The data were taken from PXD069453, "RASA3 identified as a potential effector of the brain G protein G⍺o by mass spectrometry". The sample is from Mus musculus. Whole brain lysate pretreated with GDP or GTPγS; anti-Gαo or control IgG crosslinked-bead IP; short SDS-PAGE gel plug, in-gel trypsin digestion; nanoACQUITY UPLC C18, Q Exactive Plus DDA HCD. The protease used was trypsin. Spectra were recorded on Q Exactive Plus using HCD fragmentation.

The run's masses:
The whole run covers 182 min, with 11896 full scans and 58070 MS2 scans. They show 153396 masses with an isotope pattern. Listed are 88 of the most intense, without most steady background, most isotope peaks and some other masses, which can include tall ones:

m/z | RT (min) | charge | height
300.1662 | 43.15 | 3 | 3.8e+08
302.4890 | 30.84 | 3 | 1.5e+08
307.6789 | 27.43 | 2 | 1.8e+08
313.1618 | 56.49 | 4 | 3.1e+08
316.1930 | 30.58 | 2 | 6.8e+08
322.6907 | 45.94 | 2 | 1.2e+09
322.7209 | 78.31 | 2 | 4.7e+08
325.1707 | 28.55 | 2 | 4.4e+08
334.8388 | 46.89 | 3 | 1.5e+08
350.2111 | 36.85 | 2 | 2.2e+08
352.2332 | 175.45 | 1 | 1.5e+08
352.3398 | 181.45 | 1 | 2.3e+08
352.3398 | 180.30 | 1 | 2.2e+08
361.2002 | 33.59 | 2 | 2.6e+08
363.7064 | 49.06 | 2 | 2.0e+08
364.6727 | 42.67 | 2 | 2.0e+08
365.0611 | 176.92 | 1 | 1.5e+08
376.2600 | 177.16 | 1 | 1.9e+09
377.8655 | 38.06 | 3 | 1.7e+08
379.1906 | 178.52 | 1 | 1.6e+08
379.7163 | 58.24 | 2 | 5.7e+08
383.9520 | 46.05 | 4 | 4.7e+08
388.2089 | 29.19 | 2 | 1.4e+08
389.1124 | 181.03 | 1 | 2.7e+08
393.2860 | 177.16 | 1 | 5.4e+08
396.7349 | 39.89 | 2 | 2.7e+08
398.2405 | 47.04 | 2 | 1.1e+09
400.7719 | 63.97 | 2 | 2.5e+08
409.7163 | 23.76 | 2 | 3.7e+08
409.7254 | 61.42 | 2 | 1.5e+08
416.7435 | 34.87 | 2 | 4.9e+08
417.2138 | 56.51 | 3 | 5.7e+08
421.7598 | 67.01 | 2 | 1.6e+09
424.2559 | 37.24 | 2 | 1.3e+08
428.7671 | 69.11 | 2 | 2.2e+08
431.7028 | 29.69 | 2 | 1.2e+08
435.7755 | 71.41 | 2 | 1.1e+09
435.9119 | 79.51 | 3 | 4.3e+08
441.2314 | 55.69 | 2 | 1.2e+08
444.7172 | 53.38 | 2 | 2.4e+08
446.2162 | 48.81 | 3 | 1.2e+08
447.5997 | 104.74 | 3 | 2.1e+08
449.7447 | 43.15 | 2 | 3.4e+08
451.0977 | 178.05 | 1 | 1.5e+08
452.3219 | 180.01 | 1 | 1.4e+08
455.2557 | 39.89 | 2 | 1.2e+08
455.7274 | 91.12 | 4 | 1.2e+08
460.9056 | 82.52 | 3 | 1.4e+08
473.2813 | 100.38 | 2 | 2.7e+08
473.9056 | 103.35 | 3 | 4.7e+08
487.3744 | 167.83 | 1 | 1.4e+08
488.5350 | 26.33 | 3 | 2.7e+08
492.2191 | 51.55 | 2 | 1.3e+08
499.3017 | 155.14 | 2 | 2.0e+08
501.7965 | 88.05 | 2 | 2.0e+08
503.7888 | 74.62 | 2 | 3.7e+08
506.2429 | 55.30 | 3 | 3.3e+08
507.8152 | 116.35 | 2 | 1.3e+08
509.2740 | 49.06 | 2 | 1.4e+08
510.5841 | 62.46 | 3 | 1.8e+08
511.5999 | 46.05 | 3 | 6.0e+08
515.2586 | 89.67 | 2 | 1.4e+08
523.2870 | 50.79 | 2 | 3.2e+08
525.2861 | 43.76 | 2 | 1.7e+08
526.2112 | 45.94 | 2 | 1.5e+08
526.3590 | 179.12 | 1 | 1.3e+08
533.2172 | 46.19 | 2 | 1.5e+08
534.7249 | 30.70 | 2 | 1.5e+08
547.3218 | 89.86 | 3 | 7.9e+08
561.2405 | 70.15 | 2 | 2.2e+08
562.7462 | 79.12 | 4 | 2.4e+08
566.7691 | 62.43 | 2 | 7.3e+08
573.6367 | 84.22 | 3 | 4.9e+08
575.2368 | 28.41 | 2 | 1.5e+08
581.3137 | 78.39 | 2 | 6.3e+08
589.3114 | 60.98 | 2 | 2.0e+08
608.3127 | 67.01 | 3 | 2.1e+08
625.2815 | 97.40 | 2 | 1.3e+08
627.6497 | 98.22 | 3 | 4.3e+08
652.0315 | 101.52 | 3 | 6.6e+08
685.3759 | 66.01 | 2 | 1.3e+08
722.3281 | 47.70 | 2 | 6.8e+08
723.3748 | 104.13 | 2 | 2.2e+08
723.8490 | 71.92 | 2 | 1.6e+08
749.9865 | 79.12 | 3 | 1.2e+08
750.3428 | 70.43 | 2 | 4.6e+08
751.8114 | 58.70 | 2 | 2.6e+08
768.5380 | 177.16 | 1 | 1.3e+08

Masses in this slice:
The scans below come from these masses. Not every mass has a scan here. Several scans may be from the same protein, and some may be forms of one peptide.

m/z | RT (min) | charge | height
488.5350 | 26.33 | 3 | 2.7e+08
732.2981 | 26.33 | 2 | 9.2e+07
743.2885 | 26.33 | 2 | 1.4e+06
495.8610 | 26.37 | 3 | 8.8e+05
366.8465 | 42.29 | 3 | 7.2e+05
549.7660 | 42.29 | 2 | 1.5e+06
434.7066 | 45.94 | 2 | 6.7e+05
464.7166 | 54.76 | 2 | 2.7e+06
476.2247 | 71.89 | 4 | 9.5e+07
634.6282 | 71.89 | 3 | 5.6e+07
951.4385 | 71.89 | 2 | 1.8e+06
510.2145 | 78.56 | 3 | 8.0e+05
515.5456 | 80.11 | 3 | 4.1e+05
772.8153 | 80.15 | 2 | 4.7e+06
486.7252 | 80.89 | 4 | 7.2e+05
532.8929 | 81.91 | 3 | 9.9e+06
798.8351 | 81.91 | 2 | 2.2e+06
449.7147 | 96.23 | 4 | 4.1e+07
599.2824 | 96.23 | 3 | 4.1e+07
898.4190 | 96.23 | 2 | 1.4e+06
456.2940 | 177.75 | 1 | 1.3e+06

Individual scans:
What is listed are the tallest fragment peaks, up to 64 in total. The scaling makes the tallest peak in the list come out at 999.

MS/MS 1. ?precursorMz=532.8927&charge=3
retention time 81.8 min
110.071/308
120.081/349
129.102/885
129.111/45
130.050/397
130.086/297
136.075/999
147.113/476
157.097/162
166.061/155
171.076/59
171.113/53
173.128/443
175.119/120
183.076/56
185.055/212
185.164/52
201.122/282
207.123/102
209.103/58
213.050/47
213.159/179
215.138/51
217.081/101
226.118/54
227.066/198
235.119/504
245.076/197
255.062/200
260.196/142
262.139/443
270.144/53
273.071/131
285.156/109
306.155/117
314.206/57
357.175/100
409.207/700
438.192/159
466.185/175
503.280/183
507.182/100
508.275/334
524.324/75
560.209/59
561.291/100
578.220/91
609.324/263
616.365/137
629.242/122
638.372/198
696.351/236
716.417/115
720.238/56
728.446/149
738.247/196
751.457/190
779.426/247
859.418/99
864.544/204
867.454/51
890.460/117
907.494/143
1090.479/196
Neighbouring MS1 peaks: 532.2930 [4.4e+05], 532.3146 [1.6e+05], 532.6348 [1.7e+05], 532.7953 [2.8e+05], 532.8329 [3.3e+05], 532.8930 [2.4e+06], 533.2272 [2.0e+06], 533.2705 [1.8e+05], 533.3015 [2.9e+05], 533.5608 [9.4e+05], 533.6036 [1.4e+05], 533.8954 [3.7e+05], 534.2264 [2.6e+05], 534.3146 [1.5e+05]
Rank 1: [Acetyl]-DDPHAC[Carbamidomethyl]YSTVFDK (0.85); or other (0.15)
From: Albumin (ALB, P02769, Bos taurus), a common contaminant
Annotation:
immonium Y	136.08
y1-H2O	129.10
y3	409.21
int PH	235.12
y1	147.11
y2	262.14
int TV-CO	173.13
a1	130.05
immonium F	120.08
y4	508.28
immonium H	110.07
y1-NH3	130.09
int TV	201.12
y5	609.32
y6	696.35
b2-H2O	255.06
a2	245.08
b6	738.25
y9	1090.48
int PHAC[Carbamidomethyl]	466.19
b2	273.07
int PHA	306.16
int PH-CO	207.12
b4	507.18
y7	859.42
b5	578.22
b5-H2O	560.21
int HA	209.10
b6-H2O	720.24

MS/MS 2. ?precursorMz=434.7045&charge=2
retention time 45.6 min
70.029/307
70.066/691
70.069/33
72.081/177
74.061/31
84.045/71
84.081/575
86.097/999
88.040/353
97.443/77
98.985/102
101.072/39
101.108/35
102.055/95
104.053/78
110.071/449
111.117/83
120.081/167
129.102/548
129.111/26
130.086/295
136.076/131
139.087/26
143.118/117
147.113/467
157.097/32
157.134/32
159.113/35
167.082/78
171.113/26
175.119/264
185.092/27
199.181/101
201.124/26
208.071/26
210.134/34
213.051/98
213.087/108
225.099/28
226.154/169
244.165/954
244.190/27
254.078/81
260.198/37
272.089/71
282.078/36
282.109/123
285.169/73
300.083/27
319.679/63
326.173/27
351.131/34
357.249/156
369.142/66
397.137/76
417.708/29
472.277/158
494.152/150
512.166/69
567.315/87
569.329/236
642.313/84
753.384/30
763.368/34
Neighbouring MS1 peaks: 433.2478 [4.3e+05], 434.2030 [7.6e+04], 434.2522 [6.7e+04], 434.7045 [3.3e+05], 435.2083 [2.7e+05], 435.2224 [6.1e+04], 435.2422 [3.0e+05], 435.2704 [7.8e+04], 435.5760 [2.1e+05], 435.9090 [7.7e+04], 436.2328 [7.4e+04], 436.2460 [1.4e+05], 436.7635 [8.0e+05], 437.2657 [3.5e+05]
Rank 1: DD[Dehydrated]SPDLPK (0.40); or D[Dehydrated]DSPDLPK (0.25); or DDS[Dehydrated]PDLPK (0.20)
From: Albumin (ALB, P02769, Bos taurus), a common contaminant
Annotation (first sequence):
immonium L/I	86.10
y2	244.17
immonium P	70.07
immonium K-NH3	84.08
y1-H2O	129.10
y1	147.11
a1	88.04
y1-NH3	130.09
y5	569.33
y2-H2O	226.15
y4	472.28
y3	357.25
b5-H2O	494.15
int D[Dehydrated]SP	282.11
int PD	213.09
b2	213.05
int SP-H2O	167.08
b4	397.14
y5 2+	285.17
a3	272.09
b5	512.17
a4	369.14
y6-H2O 2+	319.68
immonium K	101.11
int SP-CO	157.10
y7	753.38
int SP	185.09
b3	300.08
int PDL	326.17

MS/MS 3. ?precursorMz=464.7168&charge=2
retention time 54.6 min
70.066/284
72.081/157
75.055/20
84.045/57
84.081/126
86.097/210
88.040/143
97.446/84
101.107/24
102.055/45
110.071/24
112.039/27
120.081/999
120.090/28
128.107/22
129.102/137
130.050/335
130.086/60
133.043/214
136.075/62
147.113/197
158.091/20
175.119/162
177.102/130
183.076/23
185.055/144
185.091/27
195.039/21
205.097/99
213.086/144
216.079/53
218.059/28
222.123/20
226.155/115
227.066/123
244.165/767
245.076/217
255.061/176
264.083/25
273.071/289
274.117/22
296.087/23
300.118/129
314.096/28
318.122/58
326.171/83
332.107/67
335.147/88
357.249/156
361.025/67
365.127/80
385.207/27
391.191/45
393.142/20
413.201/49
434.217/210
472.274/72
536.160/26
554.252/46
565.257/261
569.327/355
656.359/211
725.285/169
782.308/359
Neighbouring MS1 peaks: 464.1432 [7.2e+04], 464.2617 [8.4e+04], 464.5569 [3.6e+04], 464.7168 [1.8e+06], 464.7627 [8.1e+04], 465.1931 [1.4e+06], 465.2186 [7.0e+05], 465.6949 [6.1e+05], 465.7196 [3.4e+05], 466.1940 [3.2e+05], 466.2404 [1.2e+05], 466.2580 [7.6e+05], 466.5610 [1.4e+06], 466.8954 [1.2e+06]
Rank 1: [Acetyl]-DDSPDLPK (0.80); or other (0.20)
From: Albumin (ALB, P02769, Bos taurus), a common contaminant, if the peptide is right
Annotation:
y2	244.17
y5	569.33
a1	130.05
b2	273.07
immonium P	70.07
a2	245.08
y6	656.36
immonium L/I	86.10
y1	147.11
b2-H2O	255.06
y3	357.25
int PD	213.09
immonium D	88.04
y1-H2O	129.10
int DSP	300.12
immonium K-NH3	84.08
y2-H2O	226.16
int PDL	326.17
y4	472.27
a3	332.11
y1-NH3	130.09
int SPDL	413.20
int SP	185.09
immonium K	101.11

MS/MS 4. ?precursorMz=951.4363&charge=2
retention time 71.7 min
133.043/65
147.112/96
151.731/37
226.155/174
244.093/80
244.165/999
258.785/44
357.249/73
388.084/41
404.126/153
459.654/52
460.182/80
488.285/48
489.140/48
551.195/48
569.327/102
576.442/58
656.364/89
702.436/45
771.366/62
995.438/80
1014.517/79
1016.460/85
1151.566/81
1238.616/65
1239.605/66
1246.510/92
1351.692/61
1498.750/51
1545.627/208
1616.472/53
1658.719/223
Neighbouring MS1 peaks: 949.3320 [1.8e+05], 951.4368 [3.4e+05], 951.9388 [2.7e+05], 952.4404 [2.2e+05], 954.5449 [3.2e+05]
Rank 1: NEC[Carbamidomethyl]FLSHKDDSPDLPK (0.99)
From: Albumin (ALB, P02769, Bos taurus), a common contaminant
Annotation:
y2	244.17
b14	1658.72
b13	1545.63
y2-H2O	226.16
b3	404.13
y5	569.33
y1	147.11
b10	1246.51
y6	656.36
b8	1016.46
y10	1151.57
b2	244.09
y9	1014.52
y3	357.25
y11	1238.62
immonium C(cam)	133.04
y12	1351.69
y13	1498.75
b4	551.20

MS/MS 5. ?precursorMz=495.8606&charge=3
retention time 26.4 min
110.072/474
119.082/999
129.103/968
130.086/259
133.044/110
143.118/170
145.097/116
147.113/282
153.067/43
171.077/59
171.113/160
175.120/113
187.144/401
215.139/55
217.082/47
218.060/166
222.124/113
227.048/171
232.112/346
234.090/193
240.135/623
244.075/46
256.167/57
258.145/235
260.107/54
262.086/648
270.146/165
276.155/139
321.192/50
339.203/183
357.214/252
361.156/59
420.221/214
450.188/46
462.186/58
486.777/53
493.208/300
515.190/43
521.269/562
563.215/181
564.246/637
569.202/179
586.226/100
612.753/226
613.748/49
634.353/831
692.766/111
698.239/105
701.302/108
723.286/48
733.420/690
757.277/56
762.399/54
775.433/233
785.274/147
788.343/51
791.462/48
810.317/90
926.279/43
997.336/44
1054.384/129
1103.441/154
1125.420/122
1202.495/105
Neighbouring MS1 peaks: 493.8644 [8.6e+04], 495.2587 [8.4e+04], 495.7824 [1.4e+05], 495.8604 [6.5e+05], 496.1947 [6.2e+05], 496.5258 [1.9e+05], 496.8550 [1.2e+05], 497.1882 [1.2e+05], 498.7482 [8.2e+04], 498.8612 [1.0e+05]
Rank 1: TC[Carbamidomethyl]VADESHAGC[Carbamidomethyl]EK, carrying a sodium ion in place of a proton (+21.982 Da) at an undetermined site (0.90)
From: Albumin (ALB, P02769, Bos taurus), a common contaminant
Annotation:
y1-H2O	129.10
b2	262.09
y5	564.25
immonium H	110.07
y4	493.21
y1	147.11
y1-NH3	130.09
y2-H2O	258.15
y11 2+	612.75
a2	234.09
y10 2+	563.22
b7	785.27
y2	276.16
y9	1054.38
y10	1125.42
y12 2+	692.77
immonium C(cam)	133.04
y6	701.30
b6	698.24
b3	361.16
a7	757.28
y7	788.34
b2-H2O	244.08

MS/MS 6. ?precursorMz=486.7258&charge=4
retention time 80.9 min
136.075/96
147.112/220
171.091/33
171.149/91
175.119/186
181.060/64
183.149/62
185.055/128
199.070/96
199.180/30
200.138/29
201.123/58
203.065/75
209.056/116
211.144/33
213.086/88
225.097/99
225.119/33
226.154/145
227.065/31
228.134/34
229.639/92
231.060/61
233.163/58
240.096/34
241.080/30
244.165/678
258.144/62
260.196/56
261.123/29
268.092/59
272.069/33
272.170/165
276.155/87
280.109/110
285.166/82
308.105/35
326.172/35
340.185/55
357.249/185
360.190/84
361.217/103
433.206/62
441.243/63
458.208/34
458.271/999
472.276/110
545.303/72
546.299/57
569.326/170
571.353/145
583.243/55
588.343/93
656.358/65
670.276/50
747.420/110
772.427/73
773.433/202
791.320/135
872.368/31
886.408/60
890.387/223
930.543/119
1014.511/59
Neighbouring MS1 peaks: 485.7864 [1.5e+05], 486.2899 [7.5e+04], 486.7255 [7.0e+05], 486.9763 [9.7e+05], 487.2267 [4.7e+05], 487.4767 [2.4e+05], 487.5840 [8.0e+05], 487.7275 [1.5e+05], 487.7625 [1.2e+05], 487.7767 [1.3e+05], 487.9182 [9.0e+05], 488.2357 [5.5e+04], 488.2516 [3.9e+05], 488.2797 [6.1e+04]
Against scan 4, this peptide measures about 42.02 Da heavier. The peaks in common include that scan's y1, y2, y3, y5, y6 and y9.
Rank 1: [Acetyl]-NEC[Carbamidomethyl]FLSHKDDSPDLPK (0.80); or other (0.20)
From: Albumin (ALB, P02769, Bos taurus), a common contaminant, if the peptide is right
Annotation:
y2	244.17
b15-H2O 2+	890.39
y1	147.11
y3	357.25
y5	569.33
y2-H2O	226.15
y4	472.28
y5 2+	285.17
y6	656.36
y8	886.41
y9	1014.51
b2-H2O	268.09
int PDL	326.17

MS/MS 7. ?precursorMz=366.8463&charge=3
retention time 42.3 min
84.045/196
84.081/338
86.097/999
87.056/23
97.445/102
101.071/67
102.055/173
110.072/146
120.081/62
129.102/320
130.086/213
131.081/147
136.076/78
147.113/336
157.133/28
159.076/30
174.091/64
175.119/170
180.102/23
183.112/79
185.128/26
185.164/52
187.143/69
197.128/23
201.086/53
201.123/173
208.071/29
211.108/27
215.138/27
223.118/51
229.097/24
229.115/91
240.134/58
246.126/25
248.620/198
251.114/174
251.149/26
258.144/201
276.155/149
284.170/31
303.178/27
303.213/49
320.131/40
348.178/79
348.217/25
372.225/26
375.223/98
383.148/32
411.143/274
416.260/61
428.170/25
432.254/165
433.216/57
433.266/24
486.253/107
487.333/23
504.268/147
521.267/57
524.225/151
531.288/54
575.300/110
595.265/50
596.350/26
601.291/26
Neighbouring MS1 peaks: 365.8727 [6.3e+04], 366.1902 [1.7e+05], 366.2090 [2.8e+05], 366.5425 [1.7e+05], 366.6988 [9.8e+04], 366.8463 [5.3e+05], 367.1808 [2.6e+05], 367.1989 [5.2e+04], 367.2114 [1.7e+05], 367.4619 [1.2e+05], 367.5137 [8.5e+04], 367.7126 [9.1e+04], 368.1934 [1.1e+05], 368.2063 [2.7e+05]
Rank 1: [Delta:H(2)C(2)]-SHC[Carbamidomethyl]IAEVEK (0.90)
From: Albumin (ALB, P02769, Bos taurus), a common contaminant
Annotation:
immonium L/I	86.10
immonium K-NH3	84.08
y1	147.11
y1-H2O	129.10
b3	411.14
y1-NH3	130.09
y2-H2O	258.14
immonium E-H2O	84.05
b2	251.11
immonium E	102.06
b4	524.23
y2	276.16
y4	504.27
immonium H	110.07
y5	575.30
y4-H2O	486.25
y3	375.22
int AE	201.09
a2	223.12
b5	595.27
a3	383.15
int IA-CO	157.13
int IA	185.13

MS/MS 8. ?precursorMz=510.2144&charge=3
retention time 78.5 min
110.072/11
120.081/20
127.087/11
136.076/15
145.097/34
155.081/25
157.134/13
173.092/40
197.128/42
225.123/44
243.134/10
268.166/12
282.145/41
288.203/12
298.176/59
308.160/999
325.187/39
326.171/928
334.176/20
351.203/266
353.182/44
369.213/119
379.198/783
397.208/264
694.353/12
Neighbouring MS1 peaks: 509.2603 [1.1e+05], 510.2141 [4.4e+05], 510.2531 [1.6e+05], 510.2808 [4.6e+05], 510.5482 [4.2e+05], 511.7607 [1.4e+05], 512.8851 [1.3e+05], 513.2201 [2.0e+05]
Rank 1: unidentified

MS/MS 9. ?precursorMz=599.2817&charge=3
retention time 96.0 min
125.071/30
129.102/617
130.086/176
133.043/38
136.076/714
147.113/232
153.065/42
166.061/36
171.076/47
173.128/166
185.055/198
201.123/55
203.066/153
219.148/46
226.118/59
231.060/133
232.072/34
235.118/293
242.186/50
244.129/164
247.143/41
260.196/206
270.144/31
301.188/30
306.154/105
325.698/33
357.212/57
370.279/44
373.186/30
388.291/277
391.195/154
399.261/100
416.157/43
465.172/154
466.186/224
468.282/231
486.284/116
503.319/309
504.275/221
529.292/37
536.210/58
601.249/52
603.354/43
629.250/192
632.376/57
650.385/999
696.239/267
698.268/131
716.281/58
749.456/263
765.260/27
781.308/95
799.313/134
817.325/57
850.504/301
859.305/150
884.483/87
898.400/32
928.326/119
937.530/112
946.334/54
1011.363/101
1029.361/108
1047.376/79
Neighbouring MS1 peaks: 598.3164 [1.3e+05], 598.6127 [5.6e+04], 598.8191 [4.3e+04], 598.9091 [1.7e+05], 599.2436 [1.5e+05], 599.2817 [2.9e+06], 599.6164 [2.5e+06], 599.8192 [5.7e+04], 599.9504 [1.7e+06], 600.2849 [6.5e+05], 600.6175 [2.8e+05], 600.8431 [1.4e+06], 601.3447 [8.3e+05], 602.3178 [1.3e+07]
Rank 1: DDPHAC[Carbamidomethyl]YSTVFDKLK (0.99)
From: Albumin (ALB, P02769, Bos taurus), a common contaminant
Annotation:
y5	650.39
immonium Y	136.08
y1-H2O	129.10
y4	503.32
y7	850.50
int PH	235.12
y3	388.29
b6	696.24
y6	749.46
y1	147.11
int PHAC[Carbamidomethyl]	466.19
y2	260.20
int PHAC[Carbamidomethyl]Y	629.25
y1-NH3	130.09
int TV-CO	173.13
int DK	244.13
int FDK	391.20
b4	465.17
a2	203.07
b7	859.31
b2	231.06
b8-H2O	928.33
y8	937.53
b9-H2O	1029.36
int PHA	306.15
b9	1047.38
b5	536.21
int PHAC[Carbamidomethyl]YS	716.28
int DKL	357.21
y5-H2O	632.38
int TV	201.12
b8	946.33
y2-H2O	242.19
int VF-CO	219.15
y3-H2O	370.28
int VF	247.14
immonium C(cam)	133.04
y5 2+	325.70

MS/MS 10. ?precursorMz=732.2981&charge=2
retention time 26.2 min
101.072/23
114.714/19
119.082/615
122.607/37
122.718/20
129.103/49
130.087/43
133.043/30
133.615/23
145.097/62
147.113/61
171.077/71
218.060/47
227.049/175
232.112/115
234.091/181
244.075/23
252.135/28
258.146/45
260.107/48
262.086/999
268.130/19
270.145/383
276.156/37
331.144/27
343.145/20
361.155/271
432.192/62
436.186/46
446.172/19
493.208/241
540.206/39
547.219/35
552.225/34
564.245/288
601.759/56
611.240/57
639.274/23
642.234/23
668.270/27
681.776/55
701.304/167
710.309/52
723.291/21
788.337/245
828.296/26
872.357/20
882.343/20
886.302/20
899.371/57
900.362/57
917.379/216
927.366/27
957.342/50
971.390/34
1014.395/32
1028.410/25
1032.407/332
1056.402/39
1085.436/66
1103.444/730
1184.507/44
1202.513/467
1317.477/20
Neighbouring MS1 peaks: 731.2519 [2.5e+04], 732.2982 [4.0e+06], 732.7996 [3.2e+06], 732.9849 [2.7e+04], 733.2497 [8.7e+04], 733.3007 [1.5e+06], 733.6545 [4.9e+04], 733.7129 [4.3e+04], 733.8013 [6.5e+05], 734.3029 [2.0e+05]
Compared with scan 5, this peptide measures about 21.98 Da lighter. Shared peaks include that scan's b2, b3, y1, y2, y4, y5, y6 and y7. Moved by the same mass, divided by the ion's charge: that scan's y9 to 1032.41, y10 to 1103.44, y10 2+ to 552.23, y11 2+ to 601.76, y12 2+ to 681.78.
Rank 1: TC[Carbamidomethyl]VADESHAGC[Carbamidomethyl]EK (0.99)
From: Albumin (ALB, P02769, Bos taurus), a common contaminant
Annotation:
b2	262.09
y10	1103.44
y11	1202.51
y9	1032.41
y5	564.25
b3	361.16
y7	788.34
y4	493.21
y8	917.38
a2	234.09
y6	701.30
int C[Carbamidomethyl]V-CO	232.11
y10-H2O	1085.44
b4	432.19
y1	147.11
y8-H2O	899.37
y11 2+	601.76
y12 2+	681.78
y1-H2O	129.10
int C[Carbamidomethyl]V	260.11
int GC[Carbamidomethyl]	218.06
y3	436.19
y2-H2O	258.15
y11-H2O	1184.51
y1-NH3	130.09
y2	276.16
b5	547.22
b9	971.39
y10 2+	552.23
y9-H2O	1014.40
immonium C(cam)	133.04
int C[Carbamidomethyl]VA	331.14
b10	1028.41
b2-H2O	244.08
prec-H2O 2+	723.29
b3-H2O	343.15
b8-H2O	882.34
b12	1317.48
int C[Carbamidomethyl]VAD	446.17

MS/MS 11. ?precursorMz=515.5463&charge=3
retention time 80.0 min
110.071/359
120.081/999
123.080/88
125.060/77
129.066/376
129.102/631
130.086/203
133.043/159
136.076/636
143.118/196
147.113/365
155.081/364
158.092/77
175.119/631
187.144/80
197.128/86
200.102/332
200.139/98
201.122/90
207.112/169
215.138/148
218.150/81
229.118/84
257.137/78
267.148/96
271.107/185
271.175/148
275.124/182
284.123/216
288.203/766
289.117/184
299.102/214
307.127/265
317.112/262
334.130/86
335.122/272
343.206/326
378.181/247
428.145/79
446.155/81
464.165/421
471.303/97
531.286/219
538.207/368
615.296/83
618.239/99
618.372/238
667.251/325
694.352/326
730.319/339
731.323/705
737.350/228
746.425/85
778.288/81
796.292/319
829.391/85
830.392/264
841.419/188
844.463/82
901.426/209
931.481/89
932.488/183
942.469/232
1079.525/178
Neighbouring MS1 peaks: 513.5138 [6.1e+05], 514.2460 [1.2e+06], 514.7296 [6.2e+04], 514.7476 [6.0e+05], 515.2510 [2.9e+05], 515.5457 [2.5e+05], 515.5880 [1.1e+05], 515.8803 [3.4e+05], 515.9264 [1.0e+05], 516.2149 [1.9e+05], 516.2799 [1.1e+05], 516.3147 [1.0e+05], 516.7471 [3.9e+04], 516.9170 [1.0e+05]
Rank 1: [Acetyl]-EYEATLEEC[Carbamidomethyl]C[Carbamidomethyl]AK (0.85); or other (0.15)
From: Albumin (ALB, P02769, Bos taurus), a common contaminant
Annotation:
b6-H2O	731.32
immonium Y	136.08
y1-H2O	129.10
b3	464.17
y4	538.21
y1	147.11
y5	667.25
y6	796.29
b2	335.12
a2	307.13
b2-H2O	317.11
y3	378.18
y1-NH3	130.09
immonium C(cam)	133.04
b5-H2O	618.24
y2-H2O	200.14
y2-NH3	201.12
y5 2+	334.13
y2	218.15
b3-H2O	446.16
y6-H2O	778.29

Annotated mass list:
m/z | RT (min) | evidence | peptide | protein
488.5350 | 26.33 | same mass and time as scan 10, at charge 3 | TC[Carbamidomethyl]VADESHAGC[Carbamidomethyl]EK | ALB of Bos taurus, a contaminant
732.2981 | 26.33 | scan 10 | TC[Carbamidomethyl]VADESHAGC[Carbamidomethyl]EK | ALB of Bos taurus, a contaminant
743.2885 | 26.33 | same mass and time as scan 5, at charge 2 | TC[Carbamidomethyl]VADESHAGC[Carbamidomethyl]EK plus a sodium ion in place of a proton (+21.982 Da), site not determined | ALB of Bos taurus, a contaminant
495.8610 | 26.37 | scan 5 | TC[Carbamidomethyl]VADESHAGC[Carbamidomethyl]EK + a sodium ion in place of a proton (+21.982 Da) (site open) | ALB of Bos taurus, a contaminant
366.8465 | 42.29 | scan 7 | [Delta:H(2)C(2)]-SHC[Carbamidomethyl]IAEVEK | ALB of Bos taurus, a contaminant
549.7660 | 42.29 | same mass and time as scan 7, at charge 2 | [Delta:H(2)C(2)]-SHC[Carbamidomethyl]IAEVEK | ALB of Bos taurus, a contaminant
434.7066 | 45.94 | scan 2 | DD[Dehydrated]SPDLPK (site uncertain) | ALB of Bos taurus, a contaminant
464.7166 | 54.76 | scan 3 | [Acetyl]-DDSPDLPK (uncertain) | ALB of Bos taurus, a contaminant, if the peptide is right
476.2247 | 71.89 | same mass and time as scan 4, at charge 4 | NEC[Carbamidomethyl]FLSHKDDSPDLPK | ALB of Bos taurus, a contaminant
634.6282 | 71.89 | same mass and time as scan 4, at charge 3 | NEC[Carbamidomethyl]FLSHKDDSPDLPK | ALB of Bos taurus, a contaminant
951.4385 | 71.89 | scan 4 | NEC[Carbamidomethyl]FLSHKDDSPDLPK | ALB of Bos taurus, a contaminant
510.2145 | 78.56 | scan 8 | unlabelled | -
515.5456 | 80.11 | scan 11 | [Acetyl]-EYEATLEEC[Carbamidomethyl]C[Carbamidomethyl]AK | ALB of Bos taurus, a contaminant
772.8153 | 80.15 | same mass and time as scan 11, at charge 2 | [Acetyl]-EYEATLEEC[Carbamidomethyl]C[Carbamidomethyl]AK | ALB of Bos taurus, a contaminant
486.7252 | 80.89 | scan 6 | [Acetyl]-NEC[Carbamidomethyl]FLSHKDDSPDLPK (uncertain) | ALB of Bos taurus, a contaminant, if the peptide is right
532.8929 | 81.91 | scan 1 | [Acetyl]-DDPHAC[Carbamidomethyl]YSTVFDK | ALB of Bos taurus, a contaminant
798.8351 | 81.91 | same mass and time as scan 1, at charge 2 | [Acetyl]-DDPHAC[Carbamidomethyl]YSTVFDK | ALB of Bos taurus, a contaminant
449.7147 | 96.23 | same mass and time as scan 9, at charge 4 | DDPHAC[Carbamidomethyl]YSTVFDKLK | ALB of Bos taurus, a contaminant
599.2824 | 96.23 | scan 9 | DDPHAC[Carbamidomethyl]YSTVFDKLK | ALB of Bos taurus, a contaminant
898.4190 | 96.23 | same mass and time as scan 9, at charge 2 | DDPHAC[Carbamidomethyl]YSTVFDKLK | ALB of Bos taurus, a contaminant
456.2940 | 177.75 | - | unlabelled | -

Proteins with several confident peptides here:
- Scans 1, 2, 4, 5, 7, 9, 10 and 11: 7 peptides of Albumin (ALB, P02769, Bos taurus), a common contaminant. These scans cover residues 76-88, 123-138, 310-318 and 375-401 of its 607 residues. Scans 3 and 6 may belong here too.